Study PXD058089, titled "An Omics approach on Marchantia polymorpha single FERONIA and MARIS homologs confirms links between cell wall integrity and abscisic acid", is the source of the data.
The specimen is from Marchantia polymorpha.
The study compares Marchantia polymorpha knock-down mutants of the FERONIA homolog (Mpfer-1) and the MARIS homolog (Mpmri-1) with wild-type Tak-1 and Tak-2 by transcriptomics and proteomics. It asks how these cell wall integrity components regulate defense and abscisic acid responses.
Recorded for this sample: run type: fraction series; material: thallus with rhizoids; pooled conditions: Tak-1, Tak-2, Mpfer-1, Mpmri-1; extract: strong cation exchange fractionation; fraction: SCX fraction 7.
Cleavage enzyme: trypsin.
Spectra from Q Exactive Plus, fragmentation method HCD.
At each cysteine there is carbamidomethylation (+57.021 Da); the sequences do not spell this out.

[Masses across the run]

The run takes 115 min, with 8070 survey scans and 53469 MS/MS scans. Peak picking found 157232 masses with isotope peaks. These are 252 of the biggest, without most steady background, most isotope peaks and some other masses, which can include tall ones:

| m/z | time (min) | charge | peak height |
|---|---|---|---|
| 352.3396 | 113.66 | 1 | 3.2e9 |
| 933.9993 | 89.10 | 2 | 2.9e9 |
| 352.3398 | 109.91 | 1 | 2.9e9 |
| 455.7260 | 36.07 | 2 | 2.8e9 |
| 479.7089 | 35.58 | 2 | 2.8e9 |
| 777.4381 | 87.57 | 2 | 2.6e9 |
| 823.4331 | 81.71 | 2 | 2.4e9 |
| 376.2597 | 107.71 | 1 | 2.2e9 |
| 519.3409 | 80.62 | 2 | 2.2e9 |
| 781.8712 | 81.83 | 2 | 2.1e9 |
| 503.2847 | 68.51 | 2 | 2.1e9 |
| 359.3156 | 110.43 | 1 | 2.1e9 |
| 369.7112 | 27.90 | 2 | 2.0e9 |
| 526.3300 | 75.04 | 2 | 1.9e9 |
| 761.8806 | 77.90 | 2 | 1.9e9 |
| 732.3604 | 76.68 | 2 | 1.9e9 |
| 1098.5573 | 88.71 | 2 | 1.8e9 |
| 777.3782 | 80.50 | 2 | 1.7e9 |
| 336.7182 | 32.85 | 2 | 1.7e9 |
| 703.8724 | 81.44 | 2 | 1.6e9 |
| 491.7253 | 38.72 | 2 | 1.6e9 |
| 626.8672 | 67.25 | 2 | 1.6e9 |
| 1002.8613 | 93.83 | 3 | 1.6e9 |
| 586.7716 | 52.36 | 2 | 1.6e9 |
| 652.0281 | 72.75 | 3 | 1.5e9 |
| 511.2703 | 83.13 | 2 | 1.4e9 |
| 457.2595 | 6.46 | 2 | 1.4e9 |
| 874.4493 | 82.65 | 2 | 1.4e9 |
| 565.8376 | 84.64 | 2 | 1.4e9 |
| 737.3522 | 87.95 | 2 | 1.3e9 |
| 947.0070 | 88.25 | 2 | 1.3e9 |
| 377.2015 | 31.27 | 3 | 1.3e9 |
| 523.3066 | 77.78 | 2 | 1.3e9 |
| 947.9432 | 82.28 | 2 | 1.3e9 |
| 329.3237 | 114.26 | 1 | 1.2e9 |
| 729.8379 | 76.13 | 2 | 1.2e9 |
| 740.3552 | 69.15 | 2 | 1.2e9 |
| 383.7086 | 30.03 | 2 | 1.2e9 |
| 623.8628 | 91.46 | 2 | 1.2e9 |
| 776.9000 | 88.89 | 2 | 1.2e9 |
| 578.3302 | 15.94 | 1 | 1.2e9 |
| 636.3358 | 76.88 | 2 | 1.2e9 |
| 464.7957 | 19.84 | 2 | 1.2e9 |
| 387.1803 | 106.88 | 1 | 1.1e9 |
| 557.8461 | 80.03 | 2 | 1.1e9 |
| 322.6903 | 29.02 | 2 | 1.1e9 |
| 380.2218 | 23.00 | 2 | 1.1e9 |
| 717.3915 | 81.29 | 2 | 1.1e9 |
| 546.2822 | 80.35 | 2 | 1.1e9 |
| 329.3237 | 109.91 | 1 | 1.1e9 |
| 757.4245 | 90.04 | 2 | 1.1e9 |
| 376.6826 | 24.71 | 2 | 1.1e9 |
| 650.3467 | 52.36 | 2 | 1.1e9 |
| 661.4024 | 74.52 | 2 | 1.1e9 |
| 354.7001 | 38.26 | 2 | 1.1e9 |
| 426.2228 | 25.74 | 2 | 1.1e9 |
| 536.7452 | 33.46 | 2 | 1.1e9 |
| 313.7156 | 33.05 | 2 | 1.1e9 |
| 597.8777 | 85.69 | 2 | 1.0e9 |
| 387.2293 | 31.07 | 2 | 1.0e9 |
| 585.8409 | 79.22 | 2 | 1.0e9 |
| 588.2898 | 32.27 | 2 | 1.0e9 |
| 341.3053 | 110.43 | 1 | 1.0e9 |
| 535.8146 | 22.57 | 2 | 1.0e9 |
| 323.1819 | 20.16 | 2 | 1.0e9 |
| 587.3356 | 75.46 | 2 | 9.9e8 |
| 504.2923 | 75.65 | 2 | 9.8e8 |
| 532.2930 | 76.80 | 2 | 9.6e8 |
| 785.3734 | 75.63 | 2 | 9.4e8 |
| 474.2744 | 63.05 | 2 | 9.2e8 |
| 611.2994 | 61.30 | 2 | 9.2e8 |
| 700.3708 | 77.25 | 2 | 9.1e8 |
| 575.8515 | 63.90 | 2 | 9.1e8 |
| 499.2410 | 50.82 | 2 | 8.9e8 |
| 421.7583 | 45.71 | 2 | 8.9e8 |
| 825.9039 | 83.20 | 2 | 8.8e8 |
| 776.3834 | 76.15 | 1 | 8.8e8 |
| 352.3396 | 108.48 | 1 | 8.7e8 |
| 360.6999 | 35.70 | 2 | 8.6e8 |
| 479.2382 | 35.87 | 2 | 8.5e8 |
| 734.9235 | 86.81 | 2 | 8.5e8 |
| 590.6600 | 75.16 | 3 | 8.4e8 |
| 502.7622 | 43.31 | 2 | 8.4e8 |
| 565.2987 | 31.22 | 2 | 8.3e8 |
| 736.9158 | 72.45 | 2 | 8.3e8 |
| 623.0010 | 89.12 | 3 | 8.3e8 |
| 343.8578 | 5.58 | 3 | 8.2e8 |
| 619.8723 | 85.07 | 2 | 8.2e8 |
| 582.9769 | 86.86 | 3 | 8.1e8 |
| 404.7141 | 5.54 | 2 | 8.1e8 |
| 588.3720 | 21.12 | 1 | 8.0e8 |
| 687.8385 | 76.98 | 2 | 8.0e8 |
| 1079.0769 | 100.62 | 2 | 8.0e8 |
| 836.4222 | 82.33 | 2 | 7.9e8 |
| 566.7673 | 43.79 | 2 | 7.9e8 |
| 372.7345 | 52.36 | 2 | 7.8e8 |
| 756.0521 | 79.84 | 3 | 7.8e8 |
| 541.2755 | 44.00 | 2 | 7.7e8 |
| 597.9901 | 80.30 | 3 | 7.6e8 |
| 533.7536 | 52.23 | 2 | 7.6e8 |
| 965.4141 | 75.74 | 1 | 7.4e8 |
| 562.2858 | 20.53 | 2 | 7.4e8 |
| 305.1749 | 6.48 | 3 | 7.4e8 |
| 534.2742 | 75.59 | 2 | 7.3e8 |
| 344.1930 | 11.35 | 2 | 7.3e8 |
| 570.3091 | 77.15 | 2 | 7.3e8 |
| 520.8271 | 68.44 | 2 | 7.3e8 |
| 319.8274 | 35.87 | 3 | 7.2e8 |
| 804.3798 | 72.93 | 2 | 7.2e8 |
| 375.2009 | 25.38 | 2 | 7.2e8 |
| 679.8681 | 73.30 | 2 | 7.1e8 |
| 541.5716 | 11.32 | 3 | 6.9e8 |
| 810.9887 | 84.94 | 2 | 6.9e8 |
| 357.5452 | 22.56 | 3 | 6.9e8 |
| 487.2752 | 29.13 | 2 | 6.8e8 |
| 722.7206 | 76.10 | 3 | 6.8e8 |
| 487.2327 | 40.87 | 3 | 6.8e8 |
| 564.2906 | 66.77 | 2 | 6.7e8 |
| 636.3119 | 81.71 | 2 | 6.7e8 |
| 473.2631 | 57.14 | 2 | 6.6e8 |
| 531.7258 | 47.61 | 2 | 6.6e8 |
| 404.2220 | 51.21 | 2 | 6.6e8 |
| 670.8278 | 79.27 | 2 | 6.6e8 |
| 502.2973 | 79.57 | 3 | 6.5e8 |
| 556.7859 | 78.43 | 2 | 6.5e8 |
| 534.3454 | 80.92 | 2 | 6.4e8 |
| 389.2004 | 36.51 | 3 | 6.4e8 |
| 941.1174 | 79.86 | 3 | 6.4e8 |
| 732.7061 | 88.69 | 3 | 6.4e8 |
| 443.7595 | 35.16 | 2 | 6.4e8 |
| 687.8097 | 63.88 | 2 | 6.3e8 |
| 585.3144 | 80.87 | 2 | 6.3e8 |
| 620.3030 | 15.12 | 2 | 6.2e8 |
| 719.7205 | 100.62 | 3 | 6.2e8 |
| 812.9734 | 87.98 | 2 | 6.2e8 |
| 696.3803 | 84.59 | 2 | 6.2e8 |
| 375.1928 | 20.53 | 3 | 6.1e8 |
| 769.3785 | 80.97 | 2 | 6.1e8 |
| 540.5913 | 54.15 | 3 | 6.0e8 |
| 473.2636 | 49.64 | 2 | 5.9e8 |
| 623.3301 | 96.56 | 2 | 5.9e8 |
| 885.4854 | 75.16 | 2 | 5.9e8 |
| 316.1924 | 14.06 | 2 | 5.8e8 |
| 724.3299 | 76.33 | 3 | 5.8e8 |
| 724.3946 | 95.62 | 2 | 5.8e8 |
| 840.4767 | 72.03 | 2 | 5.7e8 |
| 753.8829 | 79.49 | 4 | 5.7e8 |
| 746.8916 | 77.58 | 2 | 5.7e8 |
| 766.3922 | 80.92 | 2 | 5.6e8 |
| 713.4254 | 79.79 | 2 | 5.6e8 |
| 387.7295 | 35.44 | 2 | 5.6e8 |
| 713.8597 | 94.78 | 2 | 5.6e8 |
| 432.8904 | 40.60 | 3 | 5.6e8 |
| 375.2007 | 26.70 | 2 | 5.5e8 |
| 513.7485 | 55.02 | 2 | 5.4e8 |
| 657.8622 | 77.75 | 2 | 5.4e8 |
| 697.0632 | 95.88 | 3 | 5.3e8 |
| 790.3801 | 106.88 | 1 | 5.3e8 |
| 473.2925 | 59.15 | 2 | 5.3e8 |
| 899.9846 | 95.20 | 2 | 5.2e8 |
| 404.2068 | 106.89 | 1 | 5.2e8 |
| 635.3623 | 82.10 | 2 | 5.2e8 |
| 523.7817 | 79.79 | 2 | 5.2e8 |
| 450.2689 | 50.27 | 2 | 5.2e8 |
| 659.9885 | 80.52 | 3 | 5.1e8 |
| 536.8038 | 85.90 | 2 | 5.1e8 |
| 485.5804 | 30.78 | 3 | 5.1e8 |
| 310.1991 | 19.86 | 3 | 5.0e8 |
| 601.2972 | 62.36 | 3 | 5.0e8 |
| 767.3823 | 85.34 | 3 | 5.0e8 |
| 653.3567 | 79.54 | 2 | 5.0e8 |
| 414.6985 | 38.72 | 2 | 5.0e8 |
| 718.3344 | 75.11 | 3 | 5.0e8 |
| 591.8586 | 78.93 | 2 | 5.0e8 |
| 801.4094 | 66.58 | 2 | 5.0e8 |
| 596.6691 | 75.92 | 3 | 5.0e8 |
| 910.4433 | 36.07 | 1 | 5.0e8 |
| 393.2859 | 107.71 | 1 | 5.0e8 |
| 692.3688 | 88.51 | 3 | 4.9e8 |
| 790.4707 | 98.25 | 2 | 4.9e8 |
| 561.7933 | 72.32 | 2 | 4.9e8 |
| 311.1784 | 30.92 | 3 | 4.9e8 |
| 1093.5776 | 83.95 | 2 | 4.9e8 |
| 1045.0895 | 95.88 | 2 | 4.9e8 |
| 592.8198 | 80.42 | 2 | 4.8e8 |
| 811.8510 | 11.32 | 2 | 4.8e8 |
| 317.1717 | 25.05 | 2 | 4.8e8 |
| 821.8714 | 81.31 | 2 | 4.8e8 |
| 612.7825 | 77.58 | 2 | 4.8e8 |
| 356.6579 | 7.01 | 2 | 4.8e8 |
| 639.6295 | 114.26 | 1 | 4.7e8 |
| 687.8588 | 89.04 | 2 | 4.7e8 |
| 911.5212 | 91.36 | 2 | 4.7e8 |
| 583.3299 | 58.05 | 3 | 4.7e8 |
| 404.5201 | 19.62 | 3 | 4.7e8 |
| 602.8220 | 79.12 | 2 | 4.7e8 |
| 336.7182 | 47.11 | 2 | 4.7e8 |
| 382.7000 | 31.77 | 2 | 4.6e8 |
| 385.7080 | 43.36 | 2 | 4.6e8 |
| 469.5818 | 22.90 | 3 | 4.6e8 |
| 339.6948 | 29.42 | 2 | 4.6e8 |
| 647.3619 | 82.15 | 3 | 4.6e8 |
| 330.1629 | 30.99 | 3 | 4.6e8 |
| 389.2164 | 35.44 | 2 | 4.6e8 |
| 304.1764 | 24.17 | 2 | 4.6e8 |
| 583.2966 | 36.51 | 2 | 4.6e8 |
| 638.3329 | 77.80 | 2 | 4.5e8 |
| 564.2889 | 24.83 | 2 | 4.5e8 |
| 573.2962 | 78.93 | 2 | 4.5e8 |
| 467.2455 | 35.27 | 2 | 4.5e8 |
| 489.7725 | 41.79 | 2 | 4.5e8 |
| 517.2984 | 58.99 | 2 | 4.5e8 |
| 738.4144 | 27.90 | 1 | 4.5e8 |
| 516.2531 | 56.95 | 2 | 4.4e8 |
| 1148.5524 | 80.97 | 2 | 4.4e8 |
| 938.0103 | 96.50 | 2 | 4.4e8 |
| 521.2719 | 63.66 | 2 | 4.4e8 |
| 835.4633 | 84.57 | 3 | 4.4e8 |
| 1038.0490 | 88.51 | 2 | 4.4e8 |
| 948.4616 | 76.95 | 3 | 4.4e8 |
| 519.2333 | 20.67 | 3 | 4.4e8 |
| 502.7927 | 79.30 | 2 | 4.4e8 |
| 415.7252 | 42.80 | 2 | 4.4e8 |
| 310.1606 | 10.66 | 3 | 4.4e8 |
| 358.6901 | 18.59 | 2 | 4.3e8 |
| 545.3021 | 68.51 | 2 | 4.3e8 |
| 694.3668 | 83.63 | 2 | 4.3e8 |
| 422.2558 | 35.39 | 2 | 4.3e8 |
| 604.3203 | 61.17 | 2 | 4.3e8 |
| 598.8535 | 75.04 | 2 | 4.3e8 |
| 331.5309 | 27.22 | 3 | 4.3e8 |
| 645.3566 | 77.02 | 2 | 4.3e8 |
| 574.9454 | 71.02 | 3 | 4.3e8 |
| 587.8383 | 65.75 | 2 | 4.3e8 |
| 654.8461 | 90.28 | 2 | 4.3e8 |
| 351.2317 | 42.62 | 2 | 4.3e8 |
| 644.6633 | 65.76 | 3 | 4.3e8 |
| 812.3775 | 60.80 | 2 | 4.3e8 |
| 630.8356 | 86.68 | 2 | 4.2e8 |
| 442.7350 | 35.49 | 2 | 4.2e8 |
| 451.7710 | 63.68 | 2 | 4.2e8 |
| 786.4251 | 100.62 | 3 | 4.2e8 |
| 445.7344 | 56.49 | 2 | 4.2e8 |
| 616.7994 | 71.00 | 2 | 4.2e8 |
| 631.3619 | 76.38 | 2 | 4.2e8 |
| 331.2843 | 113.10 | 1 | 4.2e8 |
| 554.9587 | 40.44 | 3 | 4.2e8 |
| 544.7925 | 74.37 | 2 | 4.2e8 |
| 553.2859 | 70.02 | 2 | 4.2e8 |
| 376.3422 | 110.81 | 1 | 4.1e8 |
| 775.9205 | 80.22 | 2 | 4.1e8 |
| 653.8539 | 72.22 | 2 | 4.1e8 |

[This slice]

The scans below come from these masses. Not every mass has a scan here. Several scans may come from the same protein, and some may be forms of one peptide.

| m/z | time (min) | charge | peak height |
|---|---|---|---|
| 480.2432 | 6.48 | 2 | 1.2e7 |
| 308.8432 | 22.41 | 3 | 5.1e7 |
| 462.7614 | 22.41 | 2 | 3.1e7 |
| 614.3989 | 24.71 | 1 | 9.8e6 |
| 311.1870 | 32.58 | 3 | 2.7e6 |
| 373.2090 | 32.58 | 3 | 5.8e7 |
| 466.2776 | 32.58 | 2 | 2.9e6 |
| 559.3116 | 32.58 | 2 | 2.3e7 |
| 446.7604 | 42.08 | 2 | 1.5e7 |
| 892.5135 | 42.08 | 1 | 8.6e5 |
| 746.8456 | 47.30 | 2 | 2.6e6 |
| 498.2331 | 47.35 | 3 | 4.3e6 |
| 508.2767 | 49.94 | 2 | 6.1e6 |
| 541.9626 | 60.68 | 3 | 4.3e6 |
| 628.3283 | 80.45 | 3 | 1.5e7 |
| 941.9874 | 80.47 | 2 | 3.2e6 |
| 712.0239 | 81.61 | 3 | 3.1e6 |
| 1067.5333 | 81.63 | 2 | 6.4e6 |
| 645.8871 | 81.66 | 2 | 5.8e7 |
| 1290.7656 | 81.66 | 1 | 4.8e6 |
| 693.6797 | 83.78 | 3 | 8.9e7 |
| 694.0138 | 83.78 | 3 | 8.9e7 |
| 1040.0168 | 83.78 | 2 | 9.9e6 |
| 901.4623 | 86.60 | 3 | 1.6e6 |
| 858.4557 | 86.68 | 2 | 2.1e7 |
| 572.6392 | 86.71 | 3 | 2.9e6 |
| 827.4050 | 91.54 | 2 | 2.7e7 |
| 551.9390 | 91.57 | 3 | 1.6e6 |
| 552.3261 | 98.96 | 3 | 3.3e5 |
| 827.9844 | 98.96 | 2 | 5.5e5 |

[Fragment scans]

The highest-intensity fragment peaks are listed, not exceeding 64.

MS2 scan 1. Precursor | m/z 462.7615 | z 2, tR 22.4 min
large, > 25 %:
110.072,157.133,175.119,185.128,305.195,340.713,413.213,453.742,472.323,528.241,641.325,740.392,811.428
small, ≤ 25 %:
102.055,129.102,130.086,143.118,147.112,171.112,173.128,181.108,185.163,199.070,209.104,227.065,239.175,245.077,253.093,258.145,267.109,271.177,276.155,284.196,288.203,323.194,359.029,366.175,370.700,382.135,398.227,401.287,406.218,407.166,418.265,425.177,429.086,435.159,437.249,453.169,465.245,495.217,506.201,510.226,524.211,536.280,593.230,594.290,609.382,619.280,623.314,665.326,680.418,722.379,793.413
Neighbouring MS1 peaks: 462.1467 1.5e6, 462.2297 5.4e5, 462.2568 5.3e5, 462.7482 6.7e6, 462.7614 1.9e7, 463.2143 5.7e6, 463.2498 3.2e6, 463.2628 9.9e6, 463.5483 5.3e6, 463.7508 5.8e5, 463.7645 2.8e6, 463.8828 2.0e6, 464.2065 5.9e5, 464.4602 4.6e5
Plausible peptides:
- IAVIDHEK: very high
Assigned peaks:
147.112: y(1)
276.155: y(2)
413.213: y(3)
528.241: y(4)
641.325: y(5)
740.392: y(6)
370.700: y(6)++
811.428: y(7)
406.218: y(7)++
185.128: b(2)
284.196: b(3)
129.102: y(1)-H2O
130.086: y(1)-NH3
258.145: y(2)-H2O
510.226: y(4)-H2O
623.314: y(5)-H2O
722.379: y(6)-H2O
793.413: y(7)-H2O
157.133: a(2)
143.118: int AV-CO
171.112: int AV
253.093: int DH
267.109: int HE
366.175: int IDH
382.135: int DHE
465.245: int VIDH
495.217: int IDHE
102.055: imm(E)
110.072: imm(H)
Likely interfering peptide: EDAHAIIR/2 at m/z 462.75, with y(1) 175.119, b(2) 245.077, y(2) 288.203, y(3) 401.287, b(4) 453.169, y(4) 472.323, b(5) 524.211, y(5) 609.382, y(6) 680.418

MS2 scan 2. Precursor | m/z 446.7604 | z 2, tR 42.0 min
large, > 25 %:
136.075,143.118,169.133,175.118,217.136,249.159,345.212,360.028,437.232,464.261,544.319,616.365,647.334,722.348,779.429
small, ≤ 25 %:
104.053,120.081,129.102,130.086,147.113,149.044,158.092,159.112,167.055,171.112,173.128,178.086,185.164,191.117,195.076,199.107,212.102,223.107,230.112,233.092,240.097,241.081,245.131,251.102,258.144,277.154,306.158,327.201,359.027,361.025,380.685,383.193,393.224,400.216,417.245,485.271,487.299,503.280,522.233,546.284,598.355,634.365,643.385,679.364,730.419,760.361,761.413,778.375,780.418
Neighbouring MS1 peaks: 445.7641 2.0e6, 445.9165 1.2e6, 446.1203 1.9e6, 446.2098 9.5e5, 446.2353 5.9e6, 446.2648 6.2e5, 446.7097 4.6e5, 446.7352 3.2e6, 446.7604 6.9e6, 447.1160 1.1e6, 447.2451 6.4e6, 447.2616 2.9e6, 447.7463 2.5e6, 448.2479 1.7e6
Plausible peptides:
- IYLGTPTK: very high
Assigned peaks:
147.113: y(1)
345.212: y(3)
503.280: y(5)
616.365: y(6)
779.429: y(7)
277.154: b(2)
129.102: y(1)-H2O
130.086: y(1)-NH3
327.201: y(3)-H2O
485.271: y(5)-H2O
598.355: y(6)-H2O
761.413: y(7)-H2O
249.159: a(2)
136.075: imm(Y)
Likely interfering peptide: YSVGQALR/2 at m/z 447.25, with y(1) 175.118, b(2) 251.102, y(4) 487.299, y(5) 544.319, y(6) 643.385, y(7) 730.419

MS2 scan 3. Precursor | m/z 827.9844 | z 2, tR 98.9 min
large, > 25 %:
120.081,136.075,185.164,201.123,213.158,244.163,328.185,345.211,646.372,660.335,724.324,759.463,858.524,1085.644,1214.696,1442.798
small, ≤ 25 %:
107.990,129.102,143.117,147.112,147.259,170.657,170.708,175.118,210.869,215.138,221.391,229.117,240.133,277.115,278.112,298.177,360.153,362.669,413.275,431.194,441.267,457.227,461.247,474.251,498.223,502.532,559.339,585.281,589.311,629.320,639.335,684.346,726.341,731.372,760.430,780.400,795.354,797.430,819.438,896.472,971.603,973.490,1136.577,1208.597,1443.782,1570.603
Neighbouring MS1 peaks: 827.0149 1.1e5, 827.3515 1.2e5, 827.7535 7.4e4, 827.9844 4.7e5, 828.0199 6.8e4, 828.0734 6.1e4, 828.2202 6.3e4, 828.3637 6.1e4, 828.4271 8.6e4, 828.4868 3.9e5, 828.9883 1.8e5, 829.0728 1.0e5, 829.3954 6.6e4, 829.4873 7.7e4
Plausible peptides:
- VIDIENLVLSTLTPK: very high
Assigned peaks:
147.112: y(1)
244.163: y(2)
345.211: y(3)
559.339: y(5)
646.372: y(6)
759.463: y(7)
858.524: y(8)
971.603: y(9)
1085.644: y(10)
1214.696: y(11)
1442.798: y(13)
213.158: b(2)
328.185: b(3)
441.267: b(4)
684.346: b(6)
797.430: b(7)
129.102: y(1)-H2O
780.400: b(7)-NH3
185.164: a(2)
413.275: a(4)
201.123: int LS
215.138: int TL
229.117: int ID

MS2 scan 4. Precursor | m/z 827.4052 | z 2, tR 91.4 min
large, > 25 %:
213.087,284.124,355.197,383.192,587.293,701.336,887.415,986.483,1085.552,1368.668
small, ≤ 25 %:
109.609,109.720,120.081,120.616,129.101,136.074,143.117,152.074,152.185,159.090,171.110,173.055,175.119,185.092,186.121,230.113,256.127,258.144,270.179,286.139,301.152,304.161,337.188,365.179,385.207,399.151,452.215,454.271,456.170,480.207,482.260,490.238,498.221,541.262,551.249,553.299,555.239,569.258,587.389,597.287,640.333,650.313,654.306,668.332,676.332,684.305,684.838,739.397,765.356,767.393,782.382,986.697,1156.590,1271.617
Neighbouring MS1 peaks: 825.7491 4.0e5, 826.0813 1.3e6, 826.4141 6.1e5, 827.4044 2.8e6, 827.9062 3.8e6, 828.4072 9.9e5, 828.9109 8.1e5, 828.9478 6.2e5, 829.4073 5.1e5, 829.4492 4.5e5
Plausible peptides:
- DGLPDAVVWNPWER: very high
Assigned peaks:
175.119: y(1)
304.161: y(2)
490.238: y(3)
587.293: y(4)
701.336: y(5)
887.415: y(6)
986.483: y(7)
1085.552: y(8)
1156.590: y(9)
1271.617: y(10)
1368.668: y(11)
684.838: y(11)++
173.055: b(2)
286.139: b(3)
383.192: b(4)
498.221: b(5)
569.258: b(6)
767.393: b(8)
684.305: y(5)-NH3
365.179: b(4)-H2O
480.207: b(5)-H2O
551.249: b(6)-H2O
650.313: b(7)-H2O
258.144: a(3)
355.197: a(4)
541.262: a(6)
739.397: a(8)
185.092: int PD-CO
213.087: int PD
270.179: int AVV
284.124: int PDA
385.207: int DAVV
482.260: int PDAVV
159.090: imm(W)

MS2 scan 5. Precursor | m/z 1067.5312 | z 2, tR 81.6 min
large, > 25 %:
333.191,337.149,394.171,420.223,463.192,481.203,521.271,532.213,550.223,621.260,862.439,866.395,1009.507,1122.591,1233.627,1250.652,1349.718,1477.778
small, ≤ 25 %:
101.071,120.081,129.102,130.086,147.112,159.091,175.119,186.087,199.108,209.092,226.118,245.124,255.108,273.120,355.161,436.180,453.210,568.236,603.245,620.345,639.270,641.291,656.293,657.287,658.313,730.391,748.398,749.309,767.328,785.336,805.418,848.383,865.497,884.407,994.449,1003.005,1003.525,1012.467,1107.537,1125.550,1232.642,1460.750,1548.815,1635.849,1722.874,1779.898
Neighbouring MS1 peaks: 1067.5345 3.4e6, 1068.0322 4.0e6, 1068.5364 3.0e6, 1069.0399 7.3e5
Plausible peptides:
- EPQGSSAQVQLFGGQVTSWK: very high
Assigned peaks:
147.112: y(1)
333.191: y(2)
420.223: y(3)
521.271: y(4)
620.345: y(5)
748.398: y(6)
805.418: y(7)
862.439: y(8)
1009.507: y(9)
1122.591: y(10)
1250.652: y(11)
1349.718: y(12)
1477.778: y(13)
1548.815: y(14)
1635.849: y(15)
1722.874: y(16)
1779.898: y(17)
1003.005: y(19)++
355.161: b(3)
657.287: b(7)
785.336: b(8)
884.407: b(9)
1012.467: b(10)
1125.550: b(11)
129.102: y(1)-H2O
130.086: y(1)-NH3
730.391: y(6)-H2O
1232.642: y(11)-H2O
1233.627: y(11)-NH3
1460.750: y(13)-NH3
209.092: b(2)-H2O
337.149: b(3)-H2O
394.171: b(4)-H2O
481.203: b(5)-H2O
568.236: b(6)-H2O
639.270: b(7)-H2O
767.328: b(8)-H2O
866.395: b(9)-H2O
994.449: b(10)-H2O
1107.537: b(11)-H2O
199.108: a(2)
186.087: int QG
226.118: int PQ
255.108: int QGS-H2O
273.120: int QGS
101.071: imm(Q)
120.081: imm(F)
159.091: imm(W)

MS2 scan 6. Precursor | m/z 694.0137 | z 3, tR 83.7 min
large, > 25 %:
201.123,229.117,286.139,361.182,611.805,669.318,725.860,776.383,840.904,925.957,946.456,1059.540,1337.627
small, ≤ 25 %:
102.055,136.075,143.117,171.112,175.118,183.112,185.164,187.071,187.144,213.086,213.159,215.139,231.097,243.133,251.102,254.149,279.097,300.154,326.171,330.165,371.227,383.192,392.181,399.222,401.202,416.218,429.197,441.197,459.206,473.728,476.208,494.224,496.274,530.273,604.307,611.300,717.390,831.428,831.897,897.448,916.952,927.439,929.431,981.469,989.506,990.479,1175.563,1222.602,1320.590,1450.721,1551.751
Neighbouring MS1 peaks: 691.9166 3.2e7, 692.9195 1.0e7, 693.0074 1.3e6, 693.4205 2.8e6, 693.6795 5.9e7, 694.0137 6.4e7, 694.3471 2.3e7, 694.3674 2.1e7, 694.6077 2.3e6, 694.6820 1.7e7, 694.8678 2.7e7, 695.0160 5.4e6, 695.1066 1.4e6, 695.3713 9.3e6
Plausible peptides:
- VEGLETLDYLDNLKDGER at M+1: very high
Assigned peaks:
175.118: y(1)
361.182: y(3)
476.208: y(4)
604.307: y(5)
717.390: y(6)
831.428: y(7)
416.218: y(7)++
946.456: y(8)
473.728: y(8)++
1059.540: y(9)
530.273: y(9)++
1222.602: y(10)
611.805: y(10)++
1337.627: y(11)
669.318: y(11)++
1450.721: y(12)
725.860: y(12)++
1551.751: y(13)
776.383: y(13)++
840.904: y(14)++
897.448: y(15)++
925.957: y(16)++
990.479: y(17)++
229.117: b(2)
286.139: b(3)
399.222: b(4)
929.431: y(8)-NH3
1320.590: y(11)-NH3
831.897: y(14)-H2O++
916.952: y(16)-H2O++
981.469: y(17)-H2O++
611.300: b(6)-H2O
201.123: a(2)
371.227: a(4)
143.117: int GL-CO
171.112: int GL
187.071: int EG
187.144: int TL-CO
213.086: int ET-H2O
215.139: int TL
231.097: int ET
243.133: int LE
251.102: int DY-CO
279.097: int DY
300.154: int EGL
330.165: int TLD
392.181: int LDY
401.202: int GLET
429.197: int EGLE
459.206: int ETLD
102.055: imm(E)
136.075: imm(Y)

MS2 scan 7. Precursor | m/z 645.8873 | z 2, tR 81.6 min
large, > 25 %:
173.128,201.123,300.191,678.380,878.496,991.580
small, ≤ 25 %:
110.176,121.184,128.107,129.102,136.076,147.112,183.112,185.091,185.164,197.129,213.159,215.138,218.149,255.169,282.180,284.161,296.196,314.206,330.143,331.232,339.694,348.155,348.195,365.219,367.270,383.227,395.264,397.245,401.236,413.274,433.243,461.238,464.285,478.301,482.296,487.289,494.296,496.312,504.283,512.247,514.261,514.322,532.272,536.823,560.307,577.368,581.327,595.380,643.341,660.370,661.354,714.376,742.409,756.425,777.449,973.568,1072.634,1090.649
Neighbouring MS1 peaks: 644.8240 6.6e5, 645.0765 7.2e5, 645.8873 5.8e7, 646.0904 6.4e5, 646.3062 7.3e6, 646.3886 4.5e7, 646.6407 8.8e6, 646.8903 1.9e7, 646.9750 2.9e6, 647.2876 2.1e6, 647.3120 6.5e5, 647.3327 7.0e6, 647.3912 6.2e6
Plausible peptides:
- SIVLTVPSYIAK: very high
Assigned peaks:
147.112: y(1)
218.149: y(2)
331.232: y(3)
494.296: y(4)
581.327: y(5)
678.380: y(6)
339.694: y(6)++
777.449: y(7)
878.496: y(8)
991.580: y(9)
1090.649: y(10)
201.123: b(2)
300.191: b(3)
413.274: b(4)
514.322: b(5)
129.102: y(1)-H2O
314.206: y(3)-NH3
660.370: y(6)-H2O
661.354: y(6)-NH3
973.568: y(9)-H2O
487.289: y(9)-H2O++
1072.634: y(10)-H2O
536.823: y(10)-H2O++
183.112: b(2)-H2O
282.180: b(3)-H2O
395.264: b(4)-H2O
496.312: b(5)-H2O
595.380: b(6)-H2O
173.128: a(2)
185.091: int PS
185.164: int IV-CO
197.129: int VP
213.159: int IV
215.138: int LT
284.161: int VPS
330.143: int PSY-H2O
348.155: int PSY
461.238: int PSYI
532.272: int PSYIA
136.076: imm(Y)

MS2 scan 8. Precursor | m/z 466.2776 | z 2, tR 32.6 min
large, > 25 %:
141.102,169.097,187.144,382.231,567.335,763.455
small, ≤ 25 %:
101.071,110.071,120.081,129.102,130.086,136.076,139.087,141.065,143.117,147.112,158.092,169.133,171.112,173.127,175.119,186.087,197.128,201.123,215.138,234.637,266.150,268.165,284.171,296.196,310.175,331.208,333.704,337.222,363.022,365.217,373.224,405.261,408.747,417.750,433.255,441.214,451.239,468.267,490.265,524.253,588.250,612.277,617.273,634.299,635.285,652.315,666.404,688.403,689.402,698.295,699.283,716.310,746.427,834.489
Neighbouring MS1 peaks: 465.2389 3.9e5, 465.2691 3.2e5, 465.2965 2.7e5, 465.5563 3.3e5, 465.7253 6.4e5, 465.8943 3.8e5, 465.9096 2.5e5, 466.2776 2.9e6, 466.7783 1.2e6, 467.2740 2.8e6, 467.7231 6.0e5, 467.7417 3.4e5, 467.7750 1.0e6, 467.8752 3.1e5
Plausible peptides:
- PAPVVHGVR: very high
Assigned peaks:
175.119: y(1)
331.208: y(3)
468.267: y(4)
234.637: y(4)++
567.335: y(5)
284.171: y(5)++
666.404: y(6)
333.704: y(6)++
763.455: y(7)
382.231: y(7)++
834.489: y(8)
417.750: y(8)++
169.097: b(2)
266.150: b(3)
365.217: b(4)
158.092: y(1)-NH3
451.239: y(4)-NH3
746.427: y(7)-NH3
141.102: a(2)
337.222: a(4)
169.133: int PV-CO
197.128: int PV
268.165: int APV
296.196: int PVV
433.255: int PVVH
110.071: imm(H)

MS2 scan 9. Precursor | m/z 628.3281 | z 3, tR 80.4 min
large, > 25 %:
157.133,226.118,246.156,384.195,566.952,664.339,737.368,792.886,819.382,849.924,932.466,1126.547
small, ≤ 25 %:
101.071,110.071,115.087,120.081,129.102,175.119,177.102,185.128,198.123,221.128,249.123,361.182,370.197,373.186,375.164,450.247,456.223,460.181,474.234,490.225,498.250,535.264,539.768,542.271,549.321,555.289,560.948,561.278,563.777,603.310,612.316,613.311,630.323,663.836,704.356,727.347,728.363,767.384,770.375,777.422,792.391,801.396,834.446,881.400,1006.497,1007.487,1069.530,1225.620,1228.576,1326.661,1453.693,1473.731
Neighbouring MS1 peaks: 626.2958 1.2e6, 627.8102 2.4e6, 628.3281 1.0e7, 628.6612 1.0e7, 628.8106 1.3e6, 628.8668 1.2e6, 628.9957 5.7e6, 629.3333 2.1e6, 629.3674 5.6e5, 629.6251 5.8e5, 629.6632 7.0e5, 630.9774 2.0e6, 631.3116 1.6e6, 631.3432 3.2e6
Plausible peptides:
- AIPQFTVGHLDTLEDAR: very high
Assigned peaks:
175.119: y(1)
246.156: y(2)
361.182: y(3)
490.225: y(4)
603.310: y(5)
704.356: y(6)
819.382: y(7)
932.466: y(8)
1069.530: y(9)
535.264: y(9)++
1126.547: y(10)
563.777: y(10)++
1225.620: y(11)
613.311: y(11)++
1326.661: y(12)
663.836: y(12)++
1473.731: y(13)
737.368: y(13)++
801.396: y(14)++
849.924: y(15)++
566.952: y(15)+++
185.128: b(2)
728.363: y(13)-H2O++
792.391: y(14)-H2O++
792.886: y(14)-NH3++
157.133: a(2)
198.123: int PQ-CO
221.128: int FT-CO
226.118: int PQ
249.123: int FT
373.186: int PQF
474.234: int PQFT
630.323: int PQFTVG
101.071: imm(Q)
110.071: imm(H)
120.081: imm(F)

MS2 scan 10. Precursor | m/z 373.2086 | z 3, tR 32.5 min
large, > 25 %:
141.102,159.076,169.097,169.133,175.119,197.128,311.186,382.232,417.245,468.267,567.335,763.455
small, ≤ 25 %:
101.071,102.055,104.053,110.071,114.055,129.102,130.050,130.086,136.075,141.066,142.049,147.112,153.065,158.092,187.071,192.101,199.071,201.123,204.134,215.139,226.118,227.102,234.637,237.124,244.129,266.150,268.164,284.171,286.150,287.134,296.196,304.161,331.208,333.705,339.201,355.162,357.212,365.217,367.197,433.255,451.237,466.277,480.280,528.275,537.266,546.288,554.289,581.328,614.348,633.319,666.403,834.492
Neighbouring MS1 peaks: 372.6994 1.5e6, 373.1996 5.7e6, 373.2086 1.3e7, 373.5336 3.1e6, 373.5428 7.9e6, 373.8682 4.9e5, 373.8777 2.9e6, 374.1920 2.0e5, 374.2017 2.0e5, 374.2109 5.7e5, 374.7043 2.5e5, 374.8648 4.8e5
Relative to scan 8, this peptide measures about 186.06 Da heavier. The two peak together, so the shorter may have broken off the longer in the ion source. Recurring here: that scan's y(4)++, y(5), y(5)++, y(6), y(6)++, y(7), y(7)++ and y(8). Moved by the same mass: that scan's b(2) to 355.162 (b(4) here).
Plausible peptides:
- DAPAPVVHGVR: very high
Assigned peaks:
175.119: y(1)
331.208: y(3)
468.267: y(4)
234.637: y(4)++
567.335: y(5)
284.171: y(5)++
666.403: y(6)
333.705: y(6)++
763.455: y(7)
382.232: y(7)++
834.492: y(8)
466.277: y(9)++
311.186: y(9)+++
187.071: b(2)
355.162: b(4)
158.092: y(1)-NH3
451.237: y(4)-NH3
159.076: a(2)
141.102: int AP-CO
169.097: int AP
169.133: int PV-CO
197.128: int PV
266.150: int PAP
268.164: int APV
296.196: int PVV
365.217: int PAPV
433.255: int PVVH
110.071: imm(H)
Likely interfering peptide: KDIQSELER/3 at m/z 373.20, with b(2) 244.129, y(2) 304.161, b(3) 357.212, y(3) 417.245, y(4) 546.288, y(5) 633.319

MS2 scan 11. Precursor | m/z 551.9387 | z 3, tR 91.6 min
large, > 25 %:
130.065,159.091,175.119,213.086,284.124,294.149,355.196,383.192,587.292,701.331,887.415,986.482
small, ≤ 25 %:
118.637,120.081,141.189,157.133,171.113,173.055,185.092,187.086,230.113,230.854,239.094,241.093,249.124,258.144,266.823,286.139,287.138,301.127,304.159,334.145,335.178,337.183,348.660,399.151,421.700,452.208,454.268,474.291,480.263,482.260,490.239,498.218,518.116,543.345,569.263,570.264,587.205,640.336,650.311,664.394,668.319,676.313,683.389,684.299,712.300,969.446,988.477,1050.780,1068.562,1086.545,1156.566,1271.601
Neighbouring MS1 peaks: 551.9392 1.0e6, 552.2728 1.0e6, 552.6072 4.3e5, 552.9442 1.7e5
The same neutral mass as scan 4, at another charge and at about the same time. The peaks in common include that scan's y(1), y(2), y(3), y(4), y(5), y(6), y(7) and y(10).
Plausible peptides:
- DGLPDAVVWNPWER: very high
Assigned peaks:
175.119: y(1)
304.159: y(2)
490.239: y(3)
587.292: y(4)
294.149: y(4)++
701.331: y(5)
887.415: y(6)
986.482: y(7)
1271.601: y(10)
173.055: b(2)
286.139: b(3)
383.192: b(4)
498.218: b(5)
668.319: b(7)
287.138: y(2)-NH3
570.264: y(4)-NH3
969.446: y(7)-NH3
650.311: b(7)-H2O
258.144: a(3)
355.196: a(4)
171.113: int GL
185.092: int PD-CO
213.086: int PD
284.124: int PDA
301.127: int WN
482.260: int PDAVV
159.091: imm(W)

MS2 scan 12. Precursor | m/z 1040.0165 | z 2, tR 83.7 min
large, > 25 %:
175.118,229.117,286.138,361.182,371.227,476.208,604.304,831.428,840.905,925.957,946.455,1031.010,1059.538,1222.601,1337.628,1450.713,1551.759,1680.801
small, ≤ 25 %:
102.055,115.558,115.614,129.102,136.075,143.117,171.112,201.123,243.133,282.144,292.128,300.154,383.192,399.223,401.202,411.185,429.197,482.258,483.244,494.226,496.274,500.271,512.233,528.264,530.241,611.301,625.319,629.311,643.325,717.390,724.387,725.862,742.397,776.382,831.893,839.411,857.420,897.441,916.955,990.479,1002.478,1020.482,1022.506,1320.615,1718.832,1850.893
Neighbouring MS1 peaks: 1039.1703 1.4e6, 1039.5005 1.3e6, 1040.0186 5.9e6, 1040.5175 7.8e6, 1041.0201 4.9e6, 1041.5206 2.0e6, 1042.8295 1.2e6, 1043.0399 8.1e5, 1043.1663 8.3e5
Plausible peptides:
- VEGLETLDYLDNLKDGER: very high
Assigned peaks:
175.118: y(1)
361.182: y(3)
476.208: y(4)
604.304: y(5)
717.390: y(6)
831.428: y(7)
946.455: y(8)
1059.538: y(9)
1222.601: y(10)
1337.628: y(11)
1450.713: y(12)
725.862: y(12)++
1551.759: y(13)
776.382: y(13)++
1680.801: y(14)
840.905: y(14)++
897.441: y(15)++
1850.893: y(16)
925.957: y(16)++
990.479: y(17)++
229.117: b(2)
286.138: b(3)
399.223: b(4)
528.264: b(5)
629.311: b(6)
742.397: b(7)
857.420: b(8)
1020.482: b(9)
1718.832: b(15)
831.893: y(14)-H2O++
916.955: y(16)-H2O++
611.301: b(6)-H2O
724.387: b(7)-H2O
839.411: b(8)-H2O
1002.478: b(9)-H2O
201.123: a(2)
371.227: a(4)
500.271: a(5)
1031.010: prec-H2O++
143.117: int GL-CO
171.112: int GL
243.133: int LE
282.144: int EGL-H2O
300.154: int EGL
401.202: int GLET
429.197: int EGLE
102.055: imm(E)
136.075: imm(Y)

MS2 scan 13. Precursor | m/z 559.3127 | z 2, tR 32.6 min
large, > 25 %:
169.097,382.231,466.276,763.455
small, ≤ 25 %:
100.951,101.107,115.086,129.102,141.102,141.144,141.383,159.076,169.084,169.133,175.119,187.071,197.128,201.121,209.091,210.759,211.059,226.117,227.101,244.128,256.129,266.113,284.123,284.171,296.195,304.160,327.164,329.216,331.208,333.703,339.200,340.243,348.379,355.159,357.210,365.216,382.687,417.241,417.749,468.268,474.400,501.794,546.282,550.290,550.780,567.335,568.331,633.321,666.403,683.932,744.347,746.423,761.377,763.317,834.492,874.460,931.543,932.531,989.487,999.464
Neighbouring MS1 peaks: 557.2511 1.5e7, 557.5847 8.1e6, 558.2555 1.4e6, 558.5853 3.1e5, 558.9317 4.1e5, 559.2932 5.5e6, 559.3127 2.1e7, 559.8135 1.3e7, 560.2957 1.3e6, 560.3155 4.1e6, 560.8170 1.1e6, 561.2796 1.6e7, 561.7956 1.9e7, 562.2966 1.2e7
The same neutral mass as scan 10, at another charge and at about the same time. Shared peaks include that scan's y(5), y(5)++, y(6), y(6)++, y(7), y(7)++, y(8) and y(9)++.
Plausible peptides:
- DAPAPVVHGVR: high
Assigned peaks:
175.119: y(1)
331.208: y(3)
468.268: y(4)
567.335: y(5)
284.171: y(5)++
666.403: y(6)
333.703: y(6)++
763.455: y(7)
382.231: y(7)++
834.492: y(8)
417.749: y(8)++
931.543: y(9)
466.276: y(9)++
501.794: y(10)++
187.071: b(2)
284.123: b(3)
355.159: b(4)
746.423: y(7)-NH3
266.113: b(3)-H2O
159.076: a(2)
256.129: a(3)
327.164: a(4)
141.102: int AP-CO
169.097: int AP
169.133: int PV-CO
197.128: int PV
296.195: int PVV
365.216: int PAPV

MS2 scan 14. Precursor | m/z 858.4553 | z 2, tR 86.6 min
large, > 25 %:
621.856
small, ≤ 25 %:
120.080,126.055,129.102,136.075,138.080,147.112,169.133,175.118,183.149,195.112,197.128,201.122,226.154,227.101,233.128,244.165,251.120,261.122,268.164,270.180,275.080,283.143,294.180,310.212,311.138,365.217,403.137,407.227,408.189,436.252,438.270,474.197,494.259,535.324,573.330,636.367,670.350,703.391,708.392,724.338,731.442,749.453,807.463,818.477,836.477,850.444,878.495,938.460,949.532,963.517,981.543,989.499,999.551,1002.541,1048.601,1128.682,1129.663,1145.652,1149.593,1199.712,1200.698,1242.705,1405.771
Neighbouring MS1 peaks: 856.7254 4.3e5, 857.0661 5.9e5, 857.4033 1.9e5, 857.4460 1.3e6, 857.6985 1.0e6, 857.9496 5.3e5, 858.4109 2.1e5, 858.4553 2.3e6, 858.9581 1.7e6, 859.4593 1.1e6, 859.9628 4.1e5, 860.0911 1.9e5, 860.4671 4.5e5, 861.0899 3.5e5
Plausible peptides:
- FYYPPVAAVTISYPK: very high
Assigned peaks:
147.112: y(1)
244.165: y(2)
407.227: y(3)
494.259: y(4)
708.392: y(6)
807.463: y(7)
878.495: y(8)
949.532: y(9)
1048.601: y(10)
1145.652: y(11)
573.330: y(11)++
1242.705: y(12)
621.856: y(12)++
1405.771: y(13)
703.391: y(13)++
311.138: b(2)
474.197: b(3)
129.102: y(1)-H2O
226.154: y(2)-H2O
283.143: a(2)
169.133: int PV-CO
195.112: int PP
197.128: int PV
201.122: int VT
233.128: int YP-CO
261.122: int YP
268.164: int PVA
294.180: int PPV
365.217: int PPVA
436.252: int PPVAA
438.270: int PVAAV
535.324: int PPVAAV
120.080: imm(F)
136.075: imm(Y)

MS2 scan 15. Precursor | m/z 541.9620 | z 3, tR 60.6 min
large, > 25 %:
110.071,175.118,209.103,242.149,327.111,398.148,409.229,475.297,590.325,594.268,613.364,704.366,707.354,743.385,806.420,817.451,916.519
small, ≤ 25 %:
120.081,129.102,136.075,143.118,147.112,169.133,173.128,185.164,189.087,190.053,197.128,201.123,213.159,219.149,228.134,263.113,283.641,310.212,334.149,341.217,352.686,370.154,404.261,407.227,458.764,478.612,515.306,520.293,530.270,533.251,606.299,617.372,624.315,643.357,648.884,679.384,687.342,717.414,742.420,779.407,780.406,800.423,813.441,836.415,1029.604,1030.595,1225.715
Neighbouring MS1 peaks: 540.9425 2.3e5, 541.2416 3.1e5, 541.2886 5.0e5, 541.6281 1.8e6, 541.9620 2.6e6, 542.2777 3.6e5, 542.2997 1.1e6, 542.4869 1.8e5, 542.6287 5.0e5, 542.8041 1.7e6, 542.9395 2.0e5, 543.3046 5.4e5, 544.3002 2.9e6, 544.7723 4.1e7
Plausible peptides: no confident match

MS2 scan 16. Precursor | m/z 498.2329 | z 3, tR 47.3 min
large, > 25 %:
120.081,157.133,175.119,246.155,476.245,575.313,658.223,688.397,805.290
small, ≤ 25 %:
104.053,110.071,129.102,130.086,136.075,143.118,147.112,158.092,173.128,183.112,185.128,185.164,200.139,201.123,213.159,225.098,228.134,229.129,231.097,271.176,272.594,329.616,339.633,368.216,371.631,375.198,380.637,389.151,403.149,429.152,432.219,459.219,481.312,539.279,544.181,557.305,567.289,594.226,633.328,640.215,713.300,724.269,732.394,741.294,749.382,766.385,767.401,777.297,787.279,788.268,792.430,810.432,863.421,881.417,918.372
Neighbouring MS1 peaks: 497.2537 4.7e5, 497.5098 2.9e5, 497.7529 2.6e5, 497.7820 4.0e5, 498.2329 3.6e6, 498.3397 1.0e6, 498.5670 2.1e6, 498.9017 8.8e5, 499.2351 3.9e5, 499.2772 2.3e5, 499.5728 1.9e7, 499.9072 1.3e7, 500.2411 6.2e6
Plausible peptides:
- HSM[Oxidation]GDNFLVTEAR: very high
Assigned peaks:
175.119: y(1)
246.155: y(2)
375.198: y(3)
476.245: y(4)
575.313: y(5)
688.397: y(6)
225.098: b(2)
429.152: b(4)
544.181: b(5)
272.594: b(5)++
658.223: b(6)
329.616: b(6)++
805.290: b(7)
403.149: b(7)++
918.372: b(8)
158.092: y(1)-NH3
229.129: y(2)-NH3
459.219: y(4)-NH3
557.305: y(5)-H2O
594.226: b(6)-CH4SO
640.215: b(6)-H2O
741.294: b(7)-CH4SO
787.279: b(7)-H2O
788.268: b(7)-NH3
777.297: a(7)
173.128: int VT-CO
183.112: int VT-H2O
185.164: int LV-CO
201.123: int VT
213.159: int LV
231.097: int TE
104.053: imm(M)
110.071: imm(H)
120.081: imm(F)

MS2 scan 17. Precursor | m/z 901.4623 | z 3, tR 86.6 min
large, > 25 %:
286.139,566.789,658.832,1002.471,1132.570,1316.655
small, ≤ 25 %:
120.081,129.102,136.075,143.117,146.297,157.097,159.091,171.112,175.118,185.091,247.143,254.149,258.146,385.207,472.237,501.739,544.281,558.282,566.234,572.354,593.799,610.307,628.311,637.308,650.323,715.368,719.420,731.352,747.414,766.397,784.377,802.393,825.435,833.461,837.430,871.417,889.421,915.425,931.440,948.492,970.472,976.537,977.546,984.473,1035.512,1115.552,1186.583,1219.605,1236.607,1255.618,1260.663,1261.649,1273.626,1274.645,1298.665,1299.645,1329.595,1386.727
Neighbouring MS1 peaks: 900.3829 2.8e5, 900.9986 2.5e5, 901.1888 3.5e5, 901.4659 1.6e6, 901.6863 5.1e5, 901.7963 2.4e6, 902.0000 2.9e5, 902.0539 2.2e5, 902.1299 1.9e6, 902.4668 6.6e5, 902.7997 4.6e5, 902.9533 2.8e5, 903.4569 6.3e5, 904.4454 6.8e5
Plausible peptides:
- DGLVSSKDEALASLPSPSDNFGQLVR: very high
Assigned peaks:
175.118: y(1)
572.354: y(5)
719.420: y(6)
833.461: y(7)
948.492: y(8)
1035.512: y(9)
1132.570: y(10)
566.789: y(10)++
1219.605: y(11)
610.307: y(11)++
1316.655: y(12)
658.832: y(12)++
715.368: y(13)++
286.139: b(3)
385.207: b(4)
472.237: b(5)
802.393: b(8)
931.440: b(9)
1002.471: b(10)
501.739: b(10)++
1115.552: b(11)
558.282: b(11)++
1186.583: b(12)
593.799: b(12)++
1273.626: b(13)
650.323: y(12)-NH3++
784.377: b(8)-H2O
1255.618: b(13)-H2O
628.311: b(13)-H2O++
258.146: a(3)
143.117: int GL-CO
157.097: int PS-CO
171.112: int GL
185.091: int PS
120.081: imm(F)

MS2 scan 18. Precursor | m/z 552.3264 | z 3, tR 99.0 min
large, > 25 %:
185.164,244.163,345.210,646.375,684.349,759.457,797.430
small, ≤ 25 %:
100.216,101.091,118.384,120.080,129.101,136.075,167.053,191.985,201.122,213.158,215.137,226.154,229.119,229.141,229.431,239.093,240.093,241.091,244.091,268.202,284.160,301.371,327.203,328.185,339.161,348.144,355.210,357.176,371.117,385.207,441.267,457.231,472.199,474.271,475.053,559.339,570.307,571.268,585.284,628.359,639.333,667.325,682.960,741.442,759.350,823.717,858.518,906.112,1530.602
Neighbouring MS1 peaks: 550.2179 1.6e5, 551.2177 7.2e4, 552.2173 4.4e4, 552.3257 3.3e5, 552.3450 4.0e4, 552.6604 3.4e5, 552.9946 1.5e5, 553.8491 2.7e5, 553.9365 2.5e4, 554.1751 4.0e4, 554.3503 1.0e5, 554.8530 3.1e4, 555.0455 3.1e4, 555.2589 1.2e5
Same neutral mass as scan 3, in a different charge state and at about the same time. Shared peaks include that scan's b(6), b(7), y(2), y(3), y(5), y(6), y(7) and y(8).
Plausible peptides:
- VIDIENLVLSTLTPK: very high
Assigned peaks:
244.163: y(2)
345.210: y(3)
559.339: y(5)
646.375: y(6)
759.457: y(7)
858.518: y(8)
213.158: b(2)
328.185: b(3)
441.267: b(4)
570.307: b(5)
684.349: b(6)
797.430: b(7)
129.101: y(1)-H2O
226.154: y(2)-H2O
327.203: y(3)-H2O
628.359: y(6)-H2O
741.442: y(7)-H2O
667.325: b(6)-NH3
185.164: a(2)
201.122: int LS
215.137: int TL
244.091: int EN
339.161: int IEN-H2O
357.176: int IEN
472.199: int DIEN

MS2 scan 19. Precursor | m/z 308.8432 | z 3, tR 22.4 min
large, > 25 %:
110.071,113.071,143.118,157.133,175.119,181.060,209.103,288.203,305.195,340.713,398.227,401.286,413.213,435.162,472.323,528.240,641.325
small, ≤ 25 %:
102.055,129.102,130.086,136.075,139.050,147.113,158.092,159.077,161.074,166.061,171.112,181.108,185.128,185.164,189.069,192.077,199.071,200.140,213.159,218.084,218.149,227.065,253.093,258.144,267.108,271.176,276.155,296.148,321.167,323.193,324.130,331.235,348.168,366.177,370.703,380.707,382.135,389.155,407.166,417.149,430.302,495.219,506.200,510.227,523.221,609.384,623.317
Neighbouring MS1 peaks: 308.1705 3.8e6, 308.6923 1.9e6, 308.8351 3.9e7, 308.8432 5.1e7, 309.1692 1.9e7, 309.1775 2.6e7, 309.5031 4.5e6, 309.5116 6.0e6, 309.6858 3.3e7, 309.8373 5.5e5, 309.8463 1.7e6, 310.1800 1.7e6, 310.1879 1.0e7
Same neutral mass as scan 1, at another charge and at about the same time. Recurring here: that scan's b(2), y(1), y(2), y(3), y(4), y(5) and y(6)++.
Plausible peptides:
- IAVIDHEK: very high
Assigned peaks:
147.113: y(1)
276.155: y(2)
413.213: y(3)
528.240: y(4)
641.325: y(5)
321.167: y(5)++
370.703: y(6)++
185.128: b(2)
129.102: y(1)-H2O
130.086: y(1)-NH3
258.144: y(2)-H2O
510.227: y(4)-H2O
623.317: y(5)-H2O
157.133: a(2)
366.177: int IDH
382.135: int DHE
495.219: int IDHE
102.055: imm(E)
110.071: imm(H)

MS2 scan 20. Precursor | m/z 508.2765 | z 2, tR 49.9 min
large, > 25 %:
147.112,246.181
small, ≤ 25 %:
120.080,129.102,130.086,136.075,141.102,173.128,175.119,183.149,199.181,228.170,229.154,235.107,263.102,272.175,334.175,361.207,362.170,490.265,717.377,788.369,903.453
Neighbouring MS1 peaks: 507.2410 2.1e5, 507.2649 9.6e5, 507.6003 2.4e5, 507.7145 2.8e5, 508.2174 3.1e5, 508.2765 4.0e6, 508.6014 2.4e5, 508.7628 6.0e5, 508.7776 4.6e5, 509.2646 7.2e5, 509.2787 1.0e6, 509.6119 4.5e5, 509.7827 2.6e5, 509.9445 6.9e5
Plausible peptides: no reliable match

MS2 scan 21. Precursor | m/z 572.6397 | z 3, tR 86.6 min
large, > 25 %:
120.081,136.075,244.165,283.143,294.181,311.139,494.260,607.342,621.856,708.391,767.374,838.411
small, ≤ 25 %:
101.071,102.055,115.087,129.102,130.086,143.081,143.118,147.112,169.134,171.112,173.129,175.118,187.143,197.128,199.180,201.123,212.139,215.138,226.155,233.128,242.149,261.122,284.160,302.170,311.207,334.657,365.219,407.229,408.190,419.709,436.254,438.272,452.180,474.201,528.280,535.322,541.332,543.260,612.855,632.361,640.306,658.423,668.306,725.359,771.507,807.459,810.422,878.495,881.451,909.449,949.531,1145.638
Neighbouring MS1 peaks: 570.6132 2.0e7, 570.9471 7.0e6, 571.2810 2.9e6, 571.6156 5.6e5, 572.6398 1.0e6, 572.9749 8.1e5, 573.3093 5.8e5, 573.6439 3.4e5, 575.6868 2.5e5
The same neutral mass as scan 14, at another charge and at about the same time. Recurring here: scan 14's y(2), y(3), y(4), y(6), y(7), y(8), y(9) and y(12)++.
Plausible peptides:
- FYYPPVAAVTISYPK: very high
Assigned peaks:
147.112: y(1)
244.165: y(2)
407.229: y(3)
494.260: y(4)
607.342: y(5)
708.391: y(6)
807.459: y(7)
878.495: y(8)
949.531: y(9)
621.856: y(12)++
311.139: b(2)
474.201: b(3)
668.306: b(5)
767.374: b(6)
838.411: b(7)
909.449: b(8)
129.102: y(1)-H2O
130.086: y(1)-NH3
226.155: y(2)-H2O
612.855: y(12)-H2O++
283.143: a(2)
810.422: a(7)
881.451: a(8)
115.087: int AA-CO
143.081: int AA
143.118: int VA-CO
169.134: int PV-CO
171.112: int VA
173.129: int VT-CO
187.143: int TI-CO
197.128: int PV
201.123: int VT
215.138: int TI
233.128: int YP-CO
242.149: int VAA
261.122: int YP
284.160: int TIS-H2O
294.181: int PPV
302.170: int TIS
365.219: int PPVA
436.254: int PPVAA
438.272: int PVAAV
535.322: int PPVAAV
120.081: imm(F)
136.075: imm(Y)

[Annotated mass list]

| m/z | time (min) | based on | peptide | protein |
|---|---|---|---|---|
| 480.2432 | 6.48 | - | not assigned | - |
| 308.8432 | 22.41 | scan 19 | IAVIDHEK | Amine oxidase domain-containing protein (A0A176W104) |
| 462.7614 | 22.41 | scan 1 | IAVIDHEK | Amine oxidase domain-containing protein (A0A176W104) |
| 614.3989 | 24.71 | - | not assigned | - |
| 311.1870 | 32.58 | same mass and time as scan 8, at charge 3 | PAPVVHGVR | Amine oxidase domain-containing protein (A0A176W104) |
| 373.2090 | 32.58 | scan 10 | DAPAPVVHGVR | Amine oxidase domain-containing protein (A0A176W104) |
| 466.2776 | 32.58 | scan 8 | PAPVVHGVR | Amine oxidase domain-containing protein (A0A176W104) |
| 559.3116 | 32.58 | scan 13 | DAPAPVVHGVR | Amine oxidase domain-containing protein (A0A176W104) |
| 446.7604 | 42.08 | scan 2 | IYLGTPTK | Amine oxidase domain-containing protein (A0A176W104) |
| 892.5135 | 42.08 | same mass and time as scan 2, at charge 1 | IYLGTPTK | Amine oxidase domain-containing protein (A0A176W104) |
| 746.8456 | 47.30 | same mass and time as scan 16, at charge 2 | HSM[Oxidation]GDNFLVTEAR | Amine oxidase domain-containing protein (A0A176W104) |
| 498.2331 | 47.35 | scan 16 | HSM[Oxidation]GDNFLVTEAR | Amine oxidase domain-containing protein (A0A176W104) |
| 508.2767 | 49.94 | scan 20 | not assigned | - |
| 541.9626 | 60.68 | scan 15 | not assigned | - |
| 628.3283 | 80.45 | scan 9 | AIPQFTVGHLDTLEDAR | Amine oxidase domain-containing protein (A0A176W104) |
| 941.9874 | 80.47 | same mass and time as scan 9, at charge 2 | AIPQFTVGHLDTLEDAR | Amine oxidase domain-containing protein (A0A176W104) |
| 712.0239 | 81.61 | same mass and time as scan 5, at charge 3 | EPQGSSAQVQLFGGQVTSWK | Amine oxidase domain-containing protein (A0A176W104) |
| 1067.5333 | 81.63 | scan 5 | EPQGSSAQVQLFGGQVTSWK | Amine oxidase domain-containing protein (A0A176W104) |
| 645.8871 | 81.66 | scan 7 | SIVLTVPSYIAK | Amine oxidase domain-containing protein (A0A176W104) |
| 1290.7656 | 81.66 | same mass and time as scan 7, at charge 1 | SIVLTVPSYIAK | Amine oxidase domain-containing protein (A0A176W104) |
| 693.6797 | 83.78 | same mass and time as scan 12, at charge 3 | VEGLETLDYLDNLKDGER | Amine oxidase domain-containing protein (A0A176W104) |
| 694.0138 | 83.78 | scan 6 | VEGLETLDYLDNLKDGER at M+1 | Amine oxidase domain-containing protein (A0A176W104) |
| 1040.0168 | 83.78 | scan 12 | VEGLETLDYLDNLKDGER | Amine oxidase domain-containing protein (A0A176W104) |
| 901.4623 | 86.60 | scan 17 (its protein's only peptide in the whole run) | DGLVSSKDEALASLPSPSDNFGQLVR | Peroxidase (A0A176W6U4) (rests on one peptide) |
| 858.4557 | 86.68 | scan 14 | FYYPPVAAVTISYPK | Amine oxidase domain-containing protein (A0A176W104) |
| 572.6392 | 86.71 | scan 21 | FYYPPVAAVTISYPK | Amine oxidase domain-containing protein (A0A176W104) |
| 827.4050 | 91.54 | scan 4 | DGLPDAVVWNPWER | Amine oxidase domain-containing protein (A0A176W104) |
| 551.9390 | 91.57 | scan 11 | DGLPDAVVWNPWER | Amine oxidase domain-containing protein (A0A176W104) |
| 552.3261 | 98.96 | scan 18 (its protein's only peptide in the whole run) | VIDIENLVLSTLTPK | Uncharacterized protein (A0A176WHG6) (rests on one peptide) |
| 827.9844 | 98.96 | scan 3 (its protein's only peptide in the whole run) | VIDIENLVLSTLTPK | Uncharacterized protein (A0A176WHG6) (rests on one peptide) |

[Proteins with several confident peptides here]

- Scans 1, 2, 4, 5, 6, 7, 8, 9, 10, 11, 12, 13, 14, 16, 19 and 21: 11 peptides of Amine oxidase domain-containing protein (AXG93_3040s1110, A0A176W104). These scans cover residues 105-117, 357-368, 385-399, 484-494, 499-515, 624-643, 788-805, 822-837 and 846-859 of its 921 residues.